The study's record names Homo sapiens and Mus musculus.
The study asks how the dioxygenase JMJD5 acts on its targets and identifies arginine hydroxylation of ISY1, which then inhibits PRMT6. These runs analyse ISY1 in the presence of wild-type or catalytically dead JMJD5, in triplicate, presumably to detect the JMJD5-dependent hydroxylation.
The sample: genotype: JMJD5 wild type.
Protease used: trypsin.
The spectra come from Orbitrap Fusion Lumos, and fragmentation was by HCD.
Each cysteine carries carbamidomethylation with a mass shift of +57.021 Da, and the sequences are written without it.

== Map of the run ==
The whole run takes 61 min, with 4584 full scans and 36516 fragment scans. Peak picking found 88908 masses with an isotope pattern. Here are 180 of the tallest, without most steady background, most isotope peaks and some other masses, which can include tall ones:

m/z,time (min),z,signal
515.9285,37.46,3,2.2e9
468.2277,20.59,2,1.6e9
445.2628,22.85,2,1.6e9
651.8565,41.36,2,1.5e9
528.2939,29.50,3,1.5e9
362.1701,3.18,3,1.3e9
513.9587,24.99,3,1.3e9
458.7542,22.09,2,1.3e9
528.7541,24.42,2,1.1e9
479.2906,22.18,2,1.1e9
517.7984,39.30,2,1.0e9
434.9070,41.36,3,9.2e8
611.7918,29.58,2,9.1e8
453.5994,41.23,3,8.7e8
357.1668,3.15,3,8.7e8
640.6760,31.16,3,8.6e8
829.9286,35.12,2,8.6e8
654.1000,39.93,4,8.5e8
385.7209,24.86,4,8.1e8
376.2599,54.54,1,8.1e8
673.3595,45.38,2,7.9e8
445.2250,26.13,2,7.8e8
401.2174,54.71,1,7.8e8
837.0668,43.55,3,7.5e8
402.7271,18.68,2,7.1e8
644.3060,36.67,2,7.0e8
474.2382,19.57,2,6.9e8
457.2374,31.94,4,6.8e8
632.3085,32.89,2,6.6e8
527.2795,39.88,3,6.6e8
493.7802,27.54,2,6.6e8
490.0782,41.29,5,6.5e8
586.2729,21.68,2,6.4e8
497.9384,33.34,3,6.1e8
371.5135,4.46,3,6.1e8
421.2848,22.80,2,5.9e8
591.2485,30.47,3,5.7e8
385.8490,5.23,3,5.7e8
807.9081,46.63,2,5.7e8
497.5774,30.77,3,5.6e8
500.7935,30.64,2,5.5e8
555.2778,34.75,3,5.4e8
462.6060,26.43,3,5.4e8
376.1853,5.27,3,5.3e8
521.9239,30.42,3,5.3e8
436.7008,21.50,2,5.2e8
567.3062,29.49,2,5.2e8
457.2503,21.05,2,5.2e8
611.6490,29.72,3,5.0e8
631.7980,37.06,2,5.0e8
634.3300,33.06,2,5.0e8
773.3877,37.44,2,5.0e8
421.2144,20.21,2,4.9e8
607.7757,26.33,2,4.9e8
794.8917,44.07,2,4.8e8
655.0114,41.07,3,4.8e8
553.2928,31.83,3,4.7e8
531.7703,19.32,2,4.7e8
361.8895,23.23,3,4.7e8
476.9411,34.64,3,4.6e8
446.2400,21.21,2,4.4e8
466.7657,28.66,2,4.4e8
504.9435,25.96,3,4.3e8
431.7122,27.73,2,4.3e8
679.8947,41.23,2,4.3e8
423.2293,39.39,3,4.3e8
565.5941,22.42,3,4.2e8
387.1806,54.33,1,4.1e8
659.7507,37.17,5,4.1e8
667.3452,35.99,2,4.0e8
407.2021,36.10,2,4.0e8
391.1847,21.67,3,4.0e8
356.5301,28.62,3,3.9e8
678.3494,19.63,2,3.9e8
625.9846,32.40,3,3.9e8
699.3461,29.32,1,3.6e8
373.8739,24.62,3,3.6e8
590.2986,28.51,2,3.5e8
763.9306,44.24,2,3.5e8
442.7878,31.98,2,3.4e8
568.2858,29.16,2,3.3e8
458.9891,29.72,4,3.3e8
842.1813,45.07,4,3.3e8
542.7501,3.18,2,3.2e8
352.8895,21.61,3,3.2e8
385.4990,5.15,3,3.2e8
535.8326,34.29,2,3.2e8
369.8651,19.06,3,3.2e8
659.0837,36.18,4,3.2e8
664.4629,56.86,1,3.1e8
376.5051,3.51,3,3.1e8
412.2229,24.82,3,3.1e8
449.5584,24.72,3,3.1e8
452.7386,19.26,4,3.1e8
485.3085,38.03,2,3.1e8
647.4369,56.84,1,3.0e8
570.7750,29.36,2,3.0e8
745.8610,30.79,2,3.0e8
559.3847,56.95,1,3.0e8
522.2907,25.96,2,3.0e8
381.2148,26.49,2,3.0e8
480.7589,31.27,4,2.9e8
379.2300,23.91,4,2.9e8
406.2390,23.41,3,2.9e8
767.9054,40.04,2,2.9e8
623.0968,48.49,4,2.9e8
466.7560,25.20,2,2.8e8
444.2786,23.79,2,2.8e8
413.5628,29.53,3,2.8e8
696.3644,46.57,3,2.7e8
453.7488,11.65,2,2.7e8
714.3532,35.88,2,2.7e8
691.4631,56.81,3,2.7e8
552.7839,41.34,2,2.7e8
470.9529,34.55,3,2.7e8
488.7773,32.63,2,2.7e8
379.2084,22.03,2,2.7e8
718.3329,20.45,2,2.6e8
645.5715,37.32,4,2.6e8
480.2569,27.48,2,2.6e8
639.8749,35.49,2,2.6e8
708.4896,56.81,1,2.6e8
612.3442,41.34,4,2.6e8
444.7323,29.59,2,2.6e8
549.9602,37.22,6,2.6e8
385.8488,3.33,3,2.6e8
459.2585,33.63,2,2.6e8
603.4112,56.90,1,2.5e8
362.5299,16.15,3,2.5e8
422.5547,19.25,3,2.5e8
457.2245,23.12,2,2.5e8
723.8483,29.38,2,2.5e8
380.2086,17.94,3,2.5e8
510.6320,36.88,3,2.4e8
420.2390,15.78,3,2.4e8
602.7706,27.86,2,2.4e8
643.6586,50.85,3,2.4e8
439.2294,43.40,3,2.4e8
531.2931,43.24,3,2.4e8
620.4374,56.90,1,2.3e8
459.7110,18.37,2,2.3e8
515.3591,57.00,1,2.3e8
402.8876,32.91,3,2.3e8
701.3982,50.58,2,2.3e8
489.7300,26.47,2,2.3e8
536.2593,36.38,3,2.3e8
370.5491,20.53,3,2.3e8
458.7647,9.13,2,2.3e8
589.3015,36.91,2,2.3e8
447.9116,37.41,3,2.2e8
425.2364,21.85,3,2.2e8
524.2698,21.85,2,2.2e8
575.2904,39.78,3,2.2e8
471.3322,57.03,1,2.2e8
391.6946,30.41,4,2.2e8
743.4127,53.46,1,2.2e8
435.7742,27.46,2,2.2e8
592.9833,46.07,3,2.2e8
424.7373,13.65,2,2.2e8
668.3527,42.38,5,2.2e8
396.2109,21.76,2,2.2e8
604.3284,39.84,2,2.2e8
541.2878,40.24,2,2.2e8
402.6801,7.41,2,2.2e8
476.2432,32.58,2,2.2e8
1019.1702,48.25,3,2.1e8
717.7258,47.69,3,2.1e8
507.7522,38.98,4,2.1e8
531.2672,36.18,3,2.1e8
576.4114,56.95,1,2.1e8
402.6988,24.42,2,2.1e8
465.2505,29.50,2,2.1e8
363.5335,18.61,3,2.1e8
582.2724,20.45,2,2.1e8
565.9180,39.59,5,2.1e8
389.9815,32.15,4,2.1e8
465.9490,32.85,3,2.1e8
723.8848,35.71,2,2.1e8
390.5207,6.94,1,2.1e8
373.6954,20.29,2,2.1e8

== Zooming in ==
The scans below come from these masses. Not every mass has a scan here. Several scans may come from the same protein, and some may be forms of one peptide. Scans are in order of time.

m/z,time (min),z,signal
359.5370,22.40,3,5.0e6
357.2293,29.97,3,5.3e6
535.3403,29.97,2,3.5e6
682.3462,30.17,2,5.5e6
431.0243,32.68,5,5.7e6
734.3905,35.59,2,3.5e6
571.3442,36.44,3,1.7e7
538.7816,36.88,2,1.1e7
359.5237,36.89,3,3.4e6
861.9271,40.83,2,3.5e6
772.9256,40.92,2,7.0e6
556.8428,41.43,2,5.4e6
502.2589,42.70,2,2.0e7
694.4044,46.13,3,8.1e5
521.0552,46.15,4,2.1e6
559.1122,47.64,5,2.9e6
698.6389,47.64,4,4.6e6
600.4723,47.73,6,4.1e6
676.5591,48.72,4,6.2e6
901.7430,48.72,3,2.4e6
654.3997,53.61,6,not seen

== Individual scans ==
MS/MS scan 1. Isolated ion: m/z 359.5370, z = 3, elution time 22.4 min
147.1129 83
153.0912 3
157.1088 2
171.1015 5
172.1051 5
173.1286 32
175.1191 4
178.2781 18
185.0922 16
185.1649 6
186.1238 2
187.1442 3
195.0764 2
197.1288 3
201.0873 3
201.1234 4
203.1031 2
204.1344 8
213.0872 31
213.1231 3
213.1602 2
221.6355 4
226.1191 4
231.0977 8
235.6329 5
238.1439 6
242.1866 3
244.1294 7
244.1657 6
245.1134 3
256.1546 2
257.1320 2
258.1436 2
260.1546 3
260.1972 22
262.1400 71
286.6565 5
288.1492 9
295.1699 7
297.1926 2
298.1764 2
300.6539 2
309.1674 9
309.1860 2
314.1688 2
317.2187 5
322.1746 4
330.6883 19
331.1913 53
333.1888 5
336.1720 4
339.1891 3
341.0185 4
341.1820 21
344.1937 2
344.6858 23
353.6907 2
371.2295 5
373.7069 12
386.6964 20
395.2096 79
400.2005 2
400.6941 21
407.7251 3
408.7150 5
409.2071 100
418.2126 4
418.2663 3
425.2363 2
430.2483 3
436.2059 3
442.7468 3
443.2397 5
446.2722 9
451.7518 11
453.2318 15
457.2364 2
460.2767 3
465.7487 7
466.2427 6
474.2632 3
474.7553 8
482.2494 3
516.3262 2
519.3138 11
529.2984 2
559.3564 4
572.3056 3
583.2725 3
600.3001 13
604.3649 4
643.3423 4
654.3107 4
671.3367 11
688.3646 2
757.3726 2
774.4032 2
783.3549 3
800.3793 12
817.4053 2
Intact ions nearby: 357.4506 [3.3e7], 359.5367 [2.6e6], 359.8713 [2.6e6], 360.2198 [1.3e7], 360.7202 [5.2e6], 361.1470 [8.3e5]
Annotation:
ion	m/z
y1	147.1129
y2	260.1972
y4	460.2767
b3^2	235.6329
b4^2	309.1674
b5	688.3646
b5^2	344.6858
b6	817.4053
b6^2	409.2071
b7^2	465.7487
y2-18	242.1866
y3-18	371.2295
y4-18^2	221.6355
y5-18^2	295.1699
b2-17	339.1891
b3-17	453.2318
b4-17	600.3001
b4-17^2	300.6539
b5-17	671.3367
b5-17^2	336.1720
b6-17	800.3793
b6-18^2	400.2005
b6-17^2	400.6941
b7-17^2	457.2364
internal AEL	314.1688
Likeliest peptide: [Carbamyl]-RRNFAELK (moderate, 75%); or another sequence or form (very weak, 25%)

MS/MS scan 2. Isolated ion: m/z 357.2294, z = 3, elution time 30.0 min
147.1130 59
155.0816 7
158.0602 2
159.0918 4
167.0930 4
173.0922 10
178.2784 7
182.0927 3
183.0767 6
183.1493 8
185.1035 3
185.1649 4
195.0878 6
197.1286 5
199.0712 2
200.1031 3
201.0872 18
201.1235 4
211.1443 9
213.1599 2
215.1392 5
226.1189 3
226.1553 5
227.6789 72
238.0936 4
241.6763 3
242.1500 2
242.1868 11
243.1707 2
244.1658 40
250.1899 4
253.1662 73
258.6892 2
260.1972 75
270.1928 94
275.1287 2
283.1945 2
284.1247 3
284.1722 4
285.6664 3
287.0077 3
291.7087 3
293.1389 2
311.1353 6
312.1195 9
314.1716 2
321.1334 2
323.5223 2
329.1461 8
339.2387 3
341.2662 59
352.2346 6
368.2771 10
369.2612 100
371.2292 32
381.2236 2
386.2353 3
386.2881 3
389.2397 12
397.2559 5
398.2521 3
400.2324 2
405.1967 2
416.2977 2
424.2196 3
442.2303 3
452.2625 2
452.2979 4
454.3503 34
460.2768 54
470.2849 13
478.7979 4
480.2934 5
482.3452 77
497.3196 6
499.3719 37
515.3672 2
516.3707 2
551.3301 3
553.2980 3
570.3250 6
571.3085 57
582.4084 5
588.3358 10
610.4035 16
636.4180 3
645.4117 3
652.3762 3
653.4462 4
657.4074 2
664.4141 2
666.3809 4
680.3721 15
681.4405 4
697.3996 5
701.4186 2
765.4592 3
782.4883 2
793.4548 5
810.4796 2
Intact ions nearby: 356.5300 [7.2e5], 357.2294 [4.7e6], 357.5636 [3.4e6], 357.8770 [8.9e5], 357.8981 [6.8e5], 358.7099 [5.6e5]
Annotation:
ion	m/z
y1	147.1130
y2	260.1972
y3	389.2397
y4	460.2768
y5	588.3358
y6	701.4186
y8^2	478.7979
b2	270.1928
b3	369.2612
b4	482.3452
b4^2	241.6763
b5	610.4035
b6	681.4405
b7	810.4796
y2-18	242.1868
y2-17	243.1707
y3-18	371.2292
y5-18	570.3250
y5-17	571.3085
y5-18^2	285.6664
y8-17^2	470.2849
b2-17	253.1662
b3-17	352.2346
b6-17	664.4141
b7-17	793.4548
a3	341.2662
a4	454.3503
a5	582.4084
a6	653.4462
a7	782.4883
internal AE-28	173.0922
internal AE-18	183.0767
internal VL-28	185.1649
internal QA	200.1031
internal AE	201.0872
internal VL	213.1599
internal LQ	242.1500
internal QAE-18	311.1353
internal AEL	314.1716
internal QAE	329.1461
internal LQAE	442.2303
internal RVLQ	497.3196
Likeliest peptide: LRVLQAELK (very strong, 99%)

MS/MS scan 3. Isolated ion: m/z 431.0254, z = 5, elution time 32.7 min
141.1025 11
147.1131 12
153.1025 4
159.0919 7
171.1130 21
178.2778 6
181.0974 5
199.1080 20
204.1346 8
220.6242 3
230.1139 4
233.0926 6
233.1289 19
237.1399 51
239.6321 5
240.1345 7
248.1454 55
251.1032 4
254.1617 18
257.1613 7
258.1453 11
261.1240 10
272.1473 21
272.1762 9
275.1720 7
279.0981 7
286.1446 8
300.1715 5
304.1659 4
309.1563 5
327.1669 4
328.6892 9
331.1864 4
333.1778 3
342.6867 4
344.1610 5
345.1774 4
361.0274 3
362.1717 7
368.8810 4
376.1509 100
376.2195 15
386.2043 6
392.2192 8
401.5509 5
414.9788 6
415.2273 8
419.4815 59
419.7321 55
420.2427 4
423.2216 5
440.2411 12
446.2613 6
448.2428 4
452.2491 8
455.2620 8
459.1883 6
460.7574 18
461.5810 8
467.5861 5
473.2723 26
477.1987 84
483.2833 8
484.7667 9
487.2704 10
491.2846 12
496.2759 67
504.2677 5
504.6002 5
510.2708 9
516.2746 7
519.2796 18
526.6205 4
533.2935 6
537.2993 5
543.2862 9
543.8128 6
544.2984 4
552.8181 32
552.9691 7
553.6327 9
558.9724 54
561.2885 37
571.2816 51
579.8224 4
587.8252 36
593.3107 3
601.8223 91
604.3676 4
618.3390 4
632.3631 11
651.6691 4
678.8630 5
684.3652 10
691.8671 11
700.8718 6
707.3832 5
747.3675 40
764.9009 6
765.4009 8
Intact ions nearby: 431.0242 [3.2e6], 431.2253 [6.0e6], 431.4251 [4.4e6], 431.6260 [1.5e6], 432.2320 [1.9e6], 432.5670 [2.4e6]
Annotation:
ion	m/z
y1	147.1131
y2	275.1720
y3	376.2195
y4	473.2723
y4^2	237.1399
y6	707.3832
y8^2	460.7574
y9^2	496.2759
y9^3	331.1864
y10^2	552.8181
y10^3	368.8810
y11^2	618.3390
y13^3	526.6205
y14^3	558.9724
y16^3	651.6691
b2	199.1080
b3	362.1717
b4	477.1987
y2-18	257.1613
y2-17	258.1453
y4-18	455.2620
y5-17	593.3107
y8-17^2	452.2491
y9-18^2	487.2704
y10-18^2	543.8128
b2-18	181.0974
b3-18	344.1610
b4-18	459.1883
a2	171.1130
internal PTQ-18	309.1563
internal PTQ	327.1669
internal PYD	376.1509
internal PRW	440.2411
internal GRPH	448.2428
internal PRWM	571.2816
internal PRWML	684.3652
imm W	159.0919
Likeliest peptide: TPYDPRWMLAGRPHPTQK (very strong, 99%)

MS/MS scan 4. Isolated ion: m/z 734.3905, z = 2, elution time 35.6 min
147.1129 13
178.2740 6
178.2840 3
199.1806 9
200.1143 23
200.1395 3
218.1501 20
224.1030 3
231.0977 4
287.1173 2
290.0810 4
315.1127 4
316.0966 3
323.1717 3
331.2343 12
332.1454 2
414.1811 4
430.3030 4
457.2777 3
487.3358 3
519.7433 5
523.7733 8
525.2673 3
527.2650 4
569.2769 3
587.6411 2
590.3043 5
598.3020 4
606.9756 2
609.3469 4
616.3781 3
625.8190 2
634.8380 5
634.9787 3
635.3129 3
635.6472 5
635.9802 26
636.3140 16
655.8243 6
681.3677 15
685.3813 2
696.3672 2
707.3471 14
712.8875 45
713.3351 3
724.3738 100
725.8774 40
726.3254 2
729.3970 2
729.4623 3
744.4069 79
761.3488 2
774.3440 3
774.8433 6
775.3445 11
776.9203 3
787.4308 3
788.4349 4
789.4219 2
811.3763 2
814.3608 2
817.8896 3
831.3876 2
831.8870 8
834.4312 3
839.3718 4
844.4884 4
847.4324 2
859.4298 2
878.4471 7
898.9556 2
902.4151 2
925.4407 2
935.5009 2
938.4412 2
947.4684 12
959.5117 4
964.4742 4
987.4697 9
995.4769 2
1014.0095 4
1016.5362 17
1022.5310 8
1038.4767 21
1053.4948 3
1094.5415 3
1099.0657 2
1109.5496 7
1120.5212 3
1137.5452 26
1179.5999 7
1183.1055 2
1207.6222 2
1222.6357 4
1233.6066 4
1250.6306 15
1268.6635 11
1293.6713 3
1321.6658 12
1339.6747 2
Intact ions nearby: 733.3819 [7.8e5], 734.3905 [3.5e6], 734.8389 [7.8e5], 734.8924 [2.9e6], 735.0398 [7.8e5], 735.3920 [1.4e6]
Annotation:
ion	m/z
y1	147.1129
y2	218.1501
y3	331.2343
y4	430.3030
y7	744.4069
y8	859.4298
y13	1268.6635
y13^2	634.8380
b1	200.1143
b6	609.3469
b7	724.3738
b9	878.4471
b10	1038.4767
b10^2	519.7433
b11	1137.5452
b11^2	569.2769
b12	1250.6306
b12^2	625.8190
b13	1321.6658
y2-18	200.1395
b7-17	707.3471
b11-17	1120.5212
b12-17	1233.6066
a11	1109.5496
a12	1222.6357
a13	1293.6713
precursor-17^2	725.8774
internal PGC	315.1127
internal PGCV	414.1811
internal PGAALD	525.2673
internal PGCVL	527.2650
internal PGCVLA	598.3020
Likeliest peptide: [Carbamyl]-RPGAALDPGCVLAK (weak, 60%); or [Carbamyl]-RPGAALDPGCVIAK (very weak, 20%); or another sequence or form (very weak, 20%)

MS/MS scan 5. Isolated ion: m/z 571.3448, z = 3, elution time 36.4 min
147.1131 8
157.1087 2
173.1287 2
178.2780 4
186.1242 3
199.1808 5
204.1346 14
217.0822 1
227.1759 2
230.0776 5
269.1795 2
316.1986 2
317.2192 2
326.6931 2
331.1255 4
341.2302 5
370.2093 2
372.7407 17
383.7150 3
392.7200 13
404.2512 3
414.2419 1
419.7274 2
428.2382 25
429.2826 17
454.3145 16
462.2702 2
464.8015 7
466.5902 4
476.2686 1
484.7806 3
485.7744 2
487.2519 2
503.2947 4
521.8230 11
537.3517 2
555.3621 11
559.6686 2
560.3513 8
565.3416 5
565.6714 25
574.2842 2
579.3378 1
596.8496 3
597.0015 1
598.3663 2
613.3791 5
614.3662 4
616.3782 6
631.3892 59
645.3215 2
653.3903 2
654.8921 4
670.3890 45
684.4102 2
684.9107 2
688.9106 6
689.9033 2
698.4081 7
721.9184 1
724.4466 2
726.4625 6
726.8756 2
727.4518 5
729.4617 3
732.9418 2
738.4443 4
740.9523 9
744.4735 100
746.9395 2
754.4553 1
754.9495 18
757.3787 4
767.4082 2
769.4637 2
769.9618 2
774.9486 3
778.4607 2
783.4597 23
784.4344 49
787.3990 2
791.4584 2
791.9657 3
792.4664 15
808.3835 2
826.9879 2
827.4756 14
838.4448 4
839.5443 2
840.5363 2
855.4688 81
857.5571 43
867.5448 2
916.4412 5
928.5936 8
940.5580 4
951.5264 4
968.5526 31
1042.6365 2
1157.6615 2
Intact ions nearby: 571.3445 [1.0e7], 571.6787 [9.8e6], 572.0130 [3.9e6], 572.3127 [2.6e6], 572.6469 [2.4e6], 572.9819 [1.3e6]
Annotation:
ion	m/z
y1	147.1131
y2	204.1346
y3	317.2192
y4	404.2512
y5	560.3513
y6	631.3892
y6^2	316.1986
y7	744.4735
y7^2	372.7407
y8	857.5571
y8^2	429.2826
y9	928.5936
y9^2	464.8015
y10	1042.6365
y10^2	521.8230
y11	1157.6615
y11^2	579.3378
y14^2	721.9184
y15^2	778.4607
b3	341.2302
b4	454.3145
b5	555.3621
b6	670.3890
b7	784.4344
b7^2	392.7200
b8	855.4688
b8^2	428.2382
b9	968.5526
b9^2	484.7806
b12^2	654.8921
b13^2	698.4081
b14^2	754.9495
b15^2	783.4597
y2-18	186.1242
y6-18	613.3791
y6-17	614.3662
y7-18	726.4625
y7-17	727.4518
y8-18	839.5443
y8-17	840.5363
y15-18^2	769.4637
b5-18	537.3517
b5-18^2	269.1795
b6-18^2	326.6931
b7-17	767.4082
b7-18^2	383.7150
b8-17	838.4448
b8-17^2	419.7274
b9-17	951.5264
b9-17^2	476.2686
b15-17^2	774.9486
a8	827.4756
a9	940.5580
precursor-18^3	565.3416
precursor-17^3	565.6714
internal LI-28	199.1808
internal TD	217.0822
internal LI	227.1759
internal DN	230.0776
internal TDN	331.1255
y15-18^2 iso1	769.9618
Likeliest peptide: RIALTDNALIARSLGK (very strong, 99%)

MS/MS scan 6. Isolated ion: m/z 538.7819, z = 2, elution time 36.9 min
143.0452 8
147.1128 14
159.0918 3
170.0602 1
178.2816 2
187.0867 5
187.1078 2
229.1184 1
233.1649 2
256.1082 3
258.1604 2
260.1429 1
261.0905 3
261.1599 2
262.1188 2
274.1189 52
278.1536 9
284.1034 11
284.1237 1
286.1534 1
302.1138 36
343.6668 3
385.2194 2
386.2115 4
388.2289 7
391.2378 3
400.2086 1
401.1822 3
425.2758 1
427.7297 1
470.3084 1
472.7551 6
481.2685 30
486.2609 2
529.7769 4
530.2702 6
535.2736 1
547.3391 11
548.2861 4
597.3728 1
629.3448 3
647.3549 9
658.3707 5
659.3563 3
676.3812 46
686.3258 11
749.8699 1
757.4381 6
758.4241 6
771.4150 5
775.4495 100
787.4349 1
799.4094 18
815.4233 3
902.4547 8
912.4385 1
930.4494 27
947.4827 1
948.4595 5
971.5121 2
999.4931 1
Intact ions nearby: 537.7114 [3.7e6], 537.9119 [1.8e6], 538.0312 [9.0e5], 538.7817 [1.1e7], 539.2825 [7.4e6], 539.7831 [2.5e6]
Annotation:
ion	m/z
y1	147.1128
y2	278.1536
y3	391.2378
y4	547.3391
y5	676.3812
y6	775.4495
y6^2	388.2289
y7^2	481.2685
b2	302.1138
b3	401.1822
b5	686.3258
b5^2	343.6668
b6	799.4094
b6^2	400.2086
b7	930.4494
y2-18	260.1429
y5-18	658.3707
y5-17	659.3563
y6-18	757.4381
y6-17	758.4241
y7-17^2	472.7551
b2-18	284.1034
b7-18	912.4385
a2	274.1189
a6	771.4150
a7	902.4547
precursor-18^2	529.7769
precursor-17^2	530.2702
internal VE	229.1184
internal WV-28	258.1604
internal WV	286.1534
internal VER	385.2194
imm W	159.0918
Likeliest peptide: DWVERLMK (very strong, 99%)

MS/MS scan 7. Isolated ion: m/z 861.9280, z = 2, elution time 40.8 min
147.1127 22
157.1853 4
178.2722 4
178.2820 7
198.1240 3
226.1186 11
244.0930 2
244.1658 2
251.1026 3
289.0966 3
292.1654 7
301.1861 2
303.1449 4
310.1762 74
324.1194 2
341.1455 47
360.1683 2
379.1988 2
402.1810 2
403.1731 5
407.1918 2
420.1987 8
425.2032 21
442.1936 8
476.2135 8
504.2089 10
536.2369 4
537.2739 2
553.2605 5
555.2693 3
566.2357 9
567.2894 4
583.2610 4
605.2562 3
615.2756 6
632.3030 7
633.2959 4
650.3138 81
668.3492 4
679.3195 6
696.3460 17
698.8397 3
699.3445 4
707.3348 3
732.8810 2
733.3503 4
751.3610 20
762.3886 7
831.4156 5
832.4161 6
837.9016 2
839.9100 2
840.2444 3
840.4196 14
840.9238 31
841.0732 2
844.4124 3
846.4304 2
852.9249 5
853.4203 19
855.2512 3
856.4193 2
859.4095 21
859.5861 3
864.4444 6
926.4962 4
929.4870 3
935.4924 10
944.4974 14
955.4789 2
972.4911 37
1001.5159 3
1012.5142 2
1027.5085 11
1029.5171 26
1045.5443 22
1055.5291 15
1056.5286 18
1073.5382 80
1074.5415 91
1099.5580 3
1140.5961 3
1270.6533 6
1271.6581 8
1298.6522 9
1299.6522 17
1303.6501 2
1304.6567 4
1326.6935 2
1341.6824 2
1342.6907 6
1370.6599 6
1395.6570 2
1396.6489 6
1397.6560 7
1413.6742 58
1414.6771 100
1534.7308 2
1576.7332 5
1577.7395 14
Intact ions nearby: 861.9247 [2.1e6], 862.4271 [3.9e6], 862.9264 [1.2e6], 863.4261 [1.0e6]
Annotation:
ion	m/z
y1	147.1127
y2	310.1762
y3	425.2032
y4	553.2605
y5	650.3138
y6	751.3610
y7	864.4444
y8	1027.5085
y9	1140.5961
y10	1303.6501
b3	420.1987
b4	583.2610
b5	696.3460
b6	859.4095
b7	972.4911
b8	1073.5382
b8^2	537.2739
b10	1298.6522
b11	1413.6742
b12	1576.7332
y2-18	292.1654
y3-18	407.1918
y4-17	536.2369
y5-18	632.3030
y6-18	733.3503
y7-18	846.4304
b3-17	403.1731
b4-17	566.2357
b5-17	679.3195
b8-18	1055.5291
b11-18	1395.6570
b11-17	1396.6489
a4	555.2693
a5	668.3492
a6	831.4156
a7	944.4974
a8	1045.5443
a10	1270.6533
precursor-18^2	852.9249
precursor-17^2	853.4203
internal PQ-28	198.1240
internal PQ	226.1186
internal QD	244.0930
internal PQD	341.1455
internal TPQD	442.1936
internal PQDY	504.2089
b8-18 iso1	1056.5286
b8 iso1	1074.5415
a10 iso1	1271.6581
b11-17 iso1	1397.6560
Likeliest peptide: [Carbamyl]-GYRYLYLTPQDYK (moderate, 80%); or another sequence or form (very weak, 20%)

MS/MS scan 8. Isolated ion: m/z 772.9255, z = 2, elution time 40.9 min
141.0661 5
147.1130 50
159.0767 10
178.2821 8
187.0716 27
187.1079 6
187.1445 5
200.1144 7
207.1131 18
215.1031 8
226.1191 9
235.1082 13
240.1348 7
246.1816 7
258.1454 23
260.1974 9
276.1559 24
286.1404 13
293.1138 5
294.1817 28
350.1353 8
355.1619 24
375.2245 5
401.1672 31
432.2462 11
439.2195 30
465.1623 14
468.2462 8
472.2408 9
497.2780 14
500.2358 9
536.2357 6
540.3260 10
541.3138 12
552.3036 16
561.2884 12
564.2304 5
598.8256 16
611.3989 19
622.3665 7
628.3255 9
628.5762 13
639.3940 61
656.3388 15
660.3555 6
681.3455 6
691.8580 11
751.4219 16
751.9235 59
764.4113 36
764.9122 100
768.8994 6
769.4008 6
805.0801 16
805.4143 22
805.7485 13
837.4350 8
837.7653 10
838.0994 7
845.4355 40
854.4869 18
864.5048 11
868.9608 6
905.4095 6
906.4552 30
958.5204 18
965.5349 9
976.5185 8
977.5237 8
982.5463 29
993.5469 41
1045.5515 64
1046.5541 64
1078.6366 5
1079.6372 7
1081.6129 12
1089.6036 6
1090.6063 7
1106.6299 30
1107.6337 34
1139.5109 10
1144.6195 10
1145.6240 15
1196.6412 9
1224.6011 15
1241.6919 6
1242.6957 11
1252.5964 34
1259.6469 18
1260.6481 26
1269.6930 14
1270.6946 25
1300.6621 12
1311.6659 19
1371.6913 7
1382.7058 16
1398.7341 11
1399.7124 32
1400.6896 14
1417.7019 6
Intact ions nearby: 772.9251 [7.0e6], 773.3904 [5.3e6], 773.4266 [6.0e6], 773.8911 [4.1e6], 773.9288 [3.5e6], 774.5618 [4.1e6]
Annotation:
ion	m/z
y1	147.1130
y2	276.1559
y3	439.2195
y4	552.3036
y5	681.3455
y7	906.4552
b1	200.1144
b4	540.3260
b5	639.3940
b7	864.5048
b8	993.5469
b8^2	497.2780
b9	1106.6299
b10	1269.6930
b11	1398.7341
y2-18	258.1454
b5-17	622.3665
b8-17	976.5185
b9-17	1089.6036
a5	611.3989
a9	1078.6366
precursor-17^2	764.4113
internal PQE	355.1619
internal PQEL	468.2462
b8-17 iso1	977.5237
b9-17 iso1	1090.6063
b9 iso1	1107.6337
Likeliest peptide: [Carbamyl]-RILNVPQELYEK (moderate, 65%); or another sequence or form (very weak, 35%)

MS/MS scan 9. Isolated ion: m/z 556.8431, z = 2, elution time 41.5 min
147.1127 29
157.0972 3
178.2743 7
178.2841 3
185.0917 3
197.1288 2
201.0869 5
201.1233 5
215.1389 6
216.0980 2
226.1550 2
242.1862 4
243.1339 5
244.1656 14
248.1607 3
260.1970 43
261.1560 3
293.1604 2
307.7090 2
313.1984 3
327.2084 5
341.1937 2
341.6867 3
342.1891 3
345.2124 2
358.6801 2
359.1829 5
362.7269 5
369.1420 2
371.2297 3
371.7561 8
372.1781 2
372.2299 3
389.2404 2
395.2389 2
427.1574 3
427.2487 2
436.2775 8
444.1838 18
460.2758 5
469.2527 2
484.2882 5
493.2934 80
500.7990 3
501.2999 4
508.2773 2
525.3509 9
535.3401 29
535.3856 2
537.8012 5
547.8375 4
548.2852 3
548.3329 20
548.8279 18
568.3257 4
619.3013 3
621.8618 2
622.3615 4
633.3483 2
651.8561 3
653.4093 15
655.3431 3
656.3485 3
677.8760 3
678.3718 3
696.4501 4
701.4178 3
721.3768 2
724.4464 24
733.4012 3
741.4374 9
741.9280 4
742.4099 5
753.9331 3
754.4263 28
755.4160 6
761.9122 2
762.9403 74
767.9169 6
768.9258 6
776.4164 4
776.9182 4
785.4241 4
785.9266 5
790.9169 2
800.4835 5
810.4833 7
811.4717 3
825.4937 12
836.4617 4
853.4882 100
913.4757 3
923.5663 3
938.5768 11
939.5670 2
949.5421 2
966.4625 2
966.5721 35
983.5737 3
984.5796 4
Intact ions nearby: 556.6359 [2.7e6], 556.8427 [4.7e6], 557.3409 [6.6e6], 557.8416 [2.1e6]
Relative to scan 2, this peptide measures about 43.01 Da heavier. The peaks in common include scan 2's y1, y2, y3, y4 and y6. Moved by the same mass: scan 2's b2 to 313.1984, b4 to 525.3509, b5 to 653.4093, b6 to 724.4464, b7 to 853.4882.
Annotation:
ion	m/z
y1	147.1127
y2	260.1970
y3	389.2404
y4	460.2758
y6	701.4178
y7	800.4835
b1	157.0972
b2	313.1984
b4	525.3509
b5	653.4093
b5^2	327.2084
b6	724.4464
b6^2	362.7269
b7	853.4882
b7^2	427.2487
b8	966.5721
y2-18	242.1862
y3-18	371.2297
y8-18	938.5768
y8-17	939.5670
b3-17	395.2389
b7-17	836.4617
b8-17	949.5421
a6	696.4501
a7	825.4937
precursor-18^2	547.8375
precursor-17^2	548.3329
Likeliest peptide: [Carbamyl]-LRVLQAELK (moderate, 80%); or another sequence or form (very weak, 20%)

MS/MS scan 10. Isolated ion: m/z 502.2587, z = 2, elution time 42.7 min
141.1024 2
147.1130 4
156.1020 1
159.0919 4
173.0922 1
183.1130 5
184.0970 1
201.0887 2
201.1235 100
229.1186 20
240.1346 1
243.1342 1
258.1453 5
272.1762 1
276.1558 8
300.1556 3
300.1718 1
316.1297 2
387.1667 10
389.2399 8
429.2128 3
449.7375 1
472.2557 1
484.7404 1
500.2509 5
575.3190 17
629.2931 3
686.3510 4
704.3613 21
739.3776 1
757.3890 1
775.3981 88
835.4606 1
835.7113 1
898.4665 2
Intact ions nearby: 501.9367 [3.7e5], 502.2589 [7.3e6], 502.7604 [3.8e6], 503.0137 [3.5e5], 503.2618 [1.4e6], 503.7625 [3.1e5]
Annotation:
ion	m/z
y1	147.1130
y2	276.1558
y3	389.2399
y4	575.3190
y5	704.3613
y6	775.3981
b2	229.1186
b3	300.1556
y2-18	258.1453
y5-18	686.3510
y6-18	757.3890
a2	201.1235
internal AE-28	173.0922
internal AE	201.0887
internal LE	243.1342
internal WL-28	272.1762
internal WL	300.1718
internal EW	316.1297
internal AEW	387.1667
internal EWL	429.2128
internal LAEW	500.2509
imm W	159.0919
Likeliest peptide: DLAEWLEK (very strong, 99%)

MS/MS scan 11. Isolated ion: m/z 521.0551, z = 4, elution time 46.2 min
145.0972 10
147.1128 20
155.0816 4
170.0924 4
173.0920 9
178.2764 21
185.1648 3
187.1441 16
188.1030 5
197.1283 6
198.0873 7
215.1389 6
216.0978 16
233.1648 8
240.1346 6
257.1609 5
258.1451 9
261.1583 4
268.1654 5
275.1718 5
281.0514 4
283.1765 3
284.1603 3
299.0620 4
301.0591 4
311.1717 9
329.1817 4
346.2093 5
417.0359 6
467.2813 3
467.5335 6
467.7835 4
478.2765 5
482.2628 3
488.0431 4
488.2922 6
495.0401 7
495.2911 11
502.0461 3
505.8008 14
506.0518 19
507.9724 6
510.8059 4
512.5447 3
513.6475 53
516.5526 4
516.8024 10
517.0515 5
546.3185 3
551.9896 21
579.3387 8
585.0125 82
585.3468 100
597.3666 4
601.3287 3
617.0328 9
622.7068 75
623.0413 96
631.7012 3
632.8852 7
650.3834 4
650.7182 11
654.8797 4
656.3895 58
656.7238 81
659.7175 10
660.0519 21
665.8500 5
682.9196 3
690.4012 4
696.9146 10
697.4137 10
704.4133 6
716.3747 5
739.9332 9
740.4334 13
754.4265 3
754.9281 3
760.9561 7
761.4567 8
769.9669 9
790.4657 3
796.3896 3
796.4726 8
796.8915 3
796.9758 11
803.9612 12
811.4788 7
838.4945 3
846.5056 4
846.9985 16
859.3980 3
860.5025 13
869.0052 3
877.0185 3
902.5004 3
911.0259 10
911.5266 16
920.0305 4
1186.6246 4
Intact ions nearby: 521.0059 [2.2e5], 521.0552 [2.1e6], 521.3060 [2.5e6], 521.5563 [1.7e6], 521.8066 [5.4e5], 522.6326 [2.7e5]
Annotation:
ion	m/z
y1	147.1128
y2	275.1718
y3	346.2093
y13^2	769.9669
y13^3	513.6475
y14^3	551.9896
y15^2	877.0185
y15^3	585.0125
y16^3	622.7068
y16^4	467.2813
y17^3	656.3895
b2	216.0978
b3	329.1817
b14^3	546.3185
b15^3	579.3387
y2-18	257.1609
y2-17	258.1451
y13-18^2	760.9561
y13-17^2	761.4567
b2-18	198.0873
b3-18	311.1717
a2	188.1030
precursor-18^4	516.5526
precursor-17^4	516.8024
y16^4 iso1	467.5335
y16^4 iso2	467.7835
precursor-17^4 iso1	517.0515
y15^3 iso1	585.3468
y16^3 iso1	623.0413
y17^3 iso1	656.7238
Likeliest peptide: [Carbamyl]-ATLVDHGIRRLTFLVAQK (strong, 85%); or another sequence or form (very weak, 15%)

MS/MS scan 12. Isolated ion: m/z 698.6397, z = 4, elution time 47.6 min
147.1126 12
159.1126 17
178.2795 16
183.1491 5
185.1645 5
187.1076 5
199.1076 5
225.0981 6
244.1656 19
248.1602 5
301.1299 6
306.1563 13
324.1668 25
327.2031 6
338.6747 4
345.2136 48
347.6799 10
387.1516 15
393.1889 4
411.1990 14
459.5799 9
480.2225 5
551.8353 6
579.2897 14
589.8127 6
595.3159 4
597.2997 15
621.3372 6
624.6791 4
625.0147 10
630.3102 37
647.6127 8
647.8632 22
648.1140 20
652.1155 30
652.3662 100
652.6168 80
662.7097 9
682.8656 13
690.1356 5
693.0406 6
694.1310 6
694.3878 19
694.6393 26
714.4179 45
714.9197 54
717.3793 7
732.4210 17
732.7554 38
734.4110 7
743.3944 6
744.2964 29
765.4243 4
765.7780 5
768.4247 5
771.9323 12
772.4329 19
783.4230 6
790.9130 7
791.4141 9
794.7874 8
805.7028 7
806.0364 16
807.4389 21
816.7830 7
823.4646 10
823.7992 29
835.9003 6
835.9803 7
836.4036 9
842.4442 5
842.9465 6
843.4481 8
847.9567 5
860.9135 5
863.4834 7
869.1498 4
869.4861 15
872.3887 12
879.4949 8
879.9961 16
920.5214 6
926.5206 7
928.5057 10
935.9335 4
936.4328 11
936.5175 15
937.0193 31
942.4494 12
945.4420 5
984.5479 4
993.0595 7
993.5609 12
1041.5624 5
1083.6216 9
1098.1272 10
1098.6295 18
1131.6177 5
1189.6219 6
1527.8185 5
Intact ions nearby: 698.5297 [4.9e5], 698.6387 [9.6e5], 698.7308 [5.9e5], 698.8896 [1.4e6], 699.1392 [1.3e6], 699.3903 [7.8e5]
Annotation:
ion	m/z
y1	147.1126
y2	248.1602
y3	345.2136
y9^2	551.8353
y12^2	714.4179
y13^2	771.9323
y14^2	835.9803
y15^2	879.4949
y16^2	936.5175
y16^3	624.6791
y17^2	993.0595
y19^2	1098.1272
y19^3	732.4210
y22^3	823.4646
y23^3	869.1498
y23^4	652.1155
b2	187.1076
b3	324.1668
b4	411.1990
b6	597.2997
b7^2	347.6799
b8	807.4389
b9	920.5214
b13^2	682.8656
b21^3	783.4230
y3-18	327.2031
y17-17^2	984.5479
b3-18	306.1563
b4-18	393.1889
b5-18	480.2225
b6-18	579.2897
b7-18^2	338.6747
a2	159.1126
precursor-18^4	694.1310
precursor-17^4	694.3878
precursor-17^4 iso1	694.6393
y12^2 iso1	714.9197
y19^3 iso1	732.7554
y13^2 iso1	772.4329
y22^3 iso1	823.7992
y15^2 iso1	879.9961
y16^2 iso1	937.0193
y17^2 iso1	993.5609
y19^2 iso1	1098.6295
Likeliest peptide: SVHSSVPLLNSKDPIDRIIEFVPTK (very strong, 99%)

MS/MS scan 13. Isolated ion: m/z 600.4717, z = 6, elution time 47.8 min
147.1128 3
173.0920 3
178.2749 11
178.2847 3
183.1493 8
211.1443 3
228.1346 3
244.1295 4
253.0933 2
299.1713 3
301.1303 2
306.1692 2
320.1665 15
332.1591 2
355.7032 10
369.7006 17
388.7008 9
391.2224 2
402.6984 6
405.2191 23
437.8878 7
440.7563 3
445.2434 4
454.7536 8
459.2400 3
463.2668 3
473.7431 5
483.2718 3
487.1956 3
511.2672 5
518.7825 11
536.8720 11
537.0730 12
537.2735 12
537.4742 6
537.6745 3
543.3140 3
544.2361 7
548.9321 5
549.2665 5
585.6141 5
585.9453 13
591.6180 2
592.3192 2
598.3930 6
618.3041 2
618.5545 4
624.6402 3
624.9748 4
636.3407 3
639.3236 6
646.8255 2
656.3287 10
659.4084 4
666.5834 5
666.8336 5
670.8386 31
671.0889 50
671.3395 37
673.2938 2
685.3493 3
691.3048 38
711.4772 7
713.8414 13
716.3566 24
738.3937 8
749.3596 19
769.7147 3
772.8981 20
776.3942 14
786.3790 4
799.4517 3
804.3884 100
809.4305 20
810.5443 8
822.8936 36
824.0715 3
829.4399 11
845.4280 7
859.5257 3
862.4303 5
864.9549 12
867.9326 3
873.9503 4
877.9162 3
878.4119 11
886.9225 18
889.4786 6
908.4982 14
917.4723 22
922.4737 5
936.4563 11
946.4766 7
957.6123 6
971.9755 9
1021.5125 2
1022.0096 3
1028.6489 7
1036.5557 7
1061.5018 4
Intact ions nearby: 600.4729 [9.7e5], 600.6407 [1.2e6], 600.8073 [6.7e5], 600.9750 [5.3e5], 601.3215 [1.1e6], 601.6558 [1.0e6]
Annotation:
ion	m/z
y1	147.1128
y7	845.4280
y8	946.4766
y8^2	473.7431
y9	1061.5018
y11^2	656.3287
y11^3	437.8878
y12^2	713.8414
y13^2	749.3596
y14^2	822.8936
y14^3	548.9321
y15^2	886.9225
y15^3	591.6180
y16^2	936.4563
y16^3	624.6402
y17^2	971.9755
y18^2	1021.5125
y20^3	769.7147
y21^3	824.0715
b4	544.2361
b5	691.3048
b6	804.3884
b6^2	402.6984
b7	917.4723
b7^2	459.2400
y15-18^2	877.9162
y15-17^2	878.4119
b5-18	673.2938
b6-18	786.3790
a6	776.3942
a7	889.4786
internal QVA	299.1713
internal PIYH	511.2672
internal PIYHQ	639.3236
internal PIYHQV	738.3937
y14^3 iso1	549.2665
y16^3 iso1	624.9748
y18^2 iso1	1022.0096
Likeliest peptide: EREEFLIPIYHQVAVQFADLHDTPGRMQEK picked at isotope +1 (very strong, 98%)

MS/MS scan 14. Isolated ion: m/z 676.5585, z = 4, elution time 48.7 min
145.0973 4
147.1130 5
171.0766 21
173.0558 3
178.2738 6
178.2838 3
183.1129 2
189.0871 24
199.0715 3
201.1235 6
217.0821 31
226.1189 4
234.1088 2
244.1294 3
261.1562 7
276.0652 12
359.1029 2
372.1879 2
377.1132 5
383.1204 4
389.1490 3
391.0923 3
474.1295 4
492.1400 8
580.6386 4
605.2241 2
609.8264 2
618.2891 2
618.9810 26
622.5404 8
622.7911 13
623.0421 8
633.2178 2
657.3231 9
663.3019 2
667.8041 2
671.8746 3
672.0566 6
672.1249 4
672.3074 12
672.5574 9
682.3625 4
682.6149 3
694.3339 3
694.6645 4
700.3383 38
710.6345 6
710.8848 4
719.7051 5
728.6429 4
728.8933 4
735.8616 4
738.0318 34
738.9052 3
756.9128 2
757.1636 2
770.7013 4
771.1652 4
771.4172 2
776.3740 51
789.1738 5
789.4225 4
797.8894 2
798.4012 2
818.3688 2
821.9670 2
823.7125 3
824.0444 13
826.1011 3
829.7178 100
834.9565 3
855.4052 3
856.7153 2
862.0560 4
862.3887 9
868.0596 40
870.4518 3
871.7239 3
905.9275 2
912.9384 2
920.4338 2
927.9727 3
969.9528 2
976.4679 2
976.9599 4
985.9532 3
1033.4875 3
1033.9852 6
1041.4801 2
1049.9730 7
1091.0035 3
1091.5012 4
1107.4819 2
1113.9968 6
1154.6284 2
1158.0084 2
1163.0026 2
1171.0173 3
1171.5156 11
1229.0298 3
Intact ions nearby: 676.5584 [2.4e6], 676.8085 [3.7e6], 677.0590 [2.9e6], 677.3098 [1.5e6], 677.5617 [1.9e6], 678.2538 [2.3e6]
Annotation:
ion	m/z
y1	147.1130
y2	261.1562
y11^2	700.3383
y12^2	735.8616
y14^2	870.4518
y14^3	580.6386
y15^2	927.9727
y15^3	618.9810
y16^3	657.3231
y18^3	738.0318
y19^3	776.3740
y20^3	829.7178
y20^4	622.5404
y21^3	868.0596
b2	217.0821
b3	377.1132
b4	492.1400
b5	605.2241
b19^2	1158.0084
y2-17	244.1294
y3-17	372.1879
y16-18^2	976.4679
y16-17^2	976.9599
y17-17^2	1041.4801
b2-18	199.0715
b3-18	359.1029
b4-18	474.1295
a2	189.0871
precursor-18^4	672.0566
precursor-17^4	672.3074
internal DC	276.0652
internal CDI	389.1490
internal DCD	391.0923
y20^4 iso1	622.7911
y20^4 iso2	623.0421
precursor-17^4 iso1	672.5574
Likeliest peptide: TDCDIEDDRLAAMFREFTQQNK (very strong, 99%)

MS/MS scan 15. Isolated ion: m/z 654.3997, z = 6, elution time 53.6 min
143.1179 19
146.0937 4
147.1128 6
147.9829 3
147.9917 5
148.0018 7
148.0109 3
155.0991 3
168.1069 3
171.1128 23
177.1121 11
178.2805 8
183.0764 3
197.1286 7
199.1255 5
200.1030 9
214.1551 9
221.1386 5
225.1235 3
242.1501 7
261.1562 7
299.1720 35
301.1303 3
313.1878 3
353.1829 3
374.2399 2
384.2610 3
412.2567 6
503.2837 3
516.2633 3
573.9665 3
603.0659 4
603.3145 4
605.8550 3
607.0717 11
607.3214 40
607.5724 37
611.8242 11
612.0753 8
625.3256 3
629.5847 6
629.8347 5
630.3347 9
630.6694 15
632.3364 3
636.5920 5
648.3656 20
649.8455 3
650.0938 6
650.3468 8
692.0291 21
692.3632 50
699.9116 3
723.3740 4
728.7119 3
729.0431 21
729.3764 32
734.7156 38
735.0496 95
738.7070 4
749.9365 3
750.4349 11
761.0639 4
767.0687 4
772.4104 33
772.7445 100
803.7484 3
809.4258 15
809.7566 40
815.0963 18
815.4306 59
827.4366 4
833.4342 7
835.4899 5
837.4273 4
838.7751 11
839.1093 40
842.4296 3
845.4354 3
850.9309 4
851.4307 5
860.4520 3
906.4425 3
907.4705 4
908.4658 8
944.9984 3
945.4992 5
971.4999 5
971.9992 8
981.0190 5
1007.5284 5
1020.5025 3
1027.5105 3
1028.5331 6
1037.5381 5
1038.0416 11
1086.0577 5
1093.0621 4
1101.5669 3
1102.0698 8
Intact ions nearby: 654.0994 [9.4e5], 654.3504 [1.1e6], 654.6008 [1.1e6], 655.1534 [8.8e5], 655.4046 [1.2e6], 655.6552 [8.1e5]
Annotation: none made
Likeliest peptide: no peptide assigned
A peptide near this m/z would explain some peaks: VAQIQNAGLGEFRIRDLNDEINK, 4+, precursor 654.10. Ions: y1 147.1128, b2 171.1128, y2 261.1562, b3 299.1720, y3 374.2399, b4 412.2567, y4 503.2837, y7 845.4354

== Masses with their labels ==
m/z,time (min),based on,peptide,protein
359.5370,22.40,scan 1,[Carbamyl]-RRNFAELK (uncertain),"RPL7, if the peptide is right"
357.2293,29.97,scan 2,LRVLQAELK,ACACA
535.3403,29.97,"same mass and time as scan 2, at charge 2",LRVLQAELK,ACACA
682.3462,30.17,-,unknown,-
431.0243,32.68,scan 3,TPYDPRWMLAGRPHPTQK,ACACA
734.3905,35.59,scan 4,[Carbamyl]-RPGAALDPGCVLAK (uncertain),"ACACA, if the peptide is right"
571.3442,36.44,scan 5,RIALTDNALIARSLGK,RPL7
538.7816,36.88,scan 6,DWVERLMK,ACACA
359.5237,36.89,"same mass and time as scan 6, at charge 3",DWVERLMK,ACACA
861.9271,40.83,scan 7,[Carbamyl]-GYRYLYLTPQDYK (uncertain),"ACACA, if the peptide is right"
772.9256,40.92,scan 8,[Carbamyl]-RILNVPQELYEK (uncertain),"ACACA, if the peptide is right"
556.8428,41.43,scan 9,[Carbamyl]-LRVLQAELK (uncertain),"ACACA, if the peptide is right"
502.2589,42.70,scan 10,DLAEWLEK,ACACA
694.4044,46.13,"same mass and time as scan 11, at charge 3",[Carbamyl]-ATLVDHGIRRLTFLVAQK,ACACA
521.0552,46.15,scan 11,[Carbamyl]-ATLVDHGIRRLTFLVAQK,ACACA
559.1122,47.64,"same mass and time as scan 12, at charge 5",SVHSSVPLLNSKDPIDRIIEFVPTK,ACACA
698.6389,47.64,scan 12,SVHSSVPLLNSKDPIDRIIEFVPTK,ACACA
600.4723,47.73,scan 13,EREEFLIPIYHQVAVQFADLHDTPGRMQEK picked at isotope +1,ACACA
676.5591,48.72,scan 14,TDCDIEDDRLAAMFREFTQQNK,ACACA
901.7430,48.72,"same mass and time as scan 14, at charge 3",TDCDIEDDRLAAMFREFTQQNK,ACACA
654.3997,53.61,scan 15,unknown,-

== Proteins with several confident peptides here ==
- Scans 2, 3, 6, 10, 11, 12, 13 and 14: 8 peptides of Acetyl-CoA carboxylase 1 (ACACA, Q13085). These scans cover residues 880-887, 1295-1334, 1506-1514, 1905-1947, 2170-2199 and 2269-2276 of its 2346 residues. Scans 4, 7, 8 and 9 may belong here too.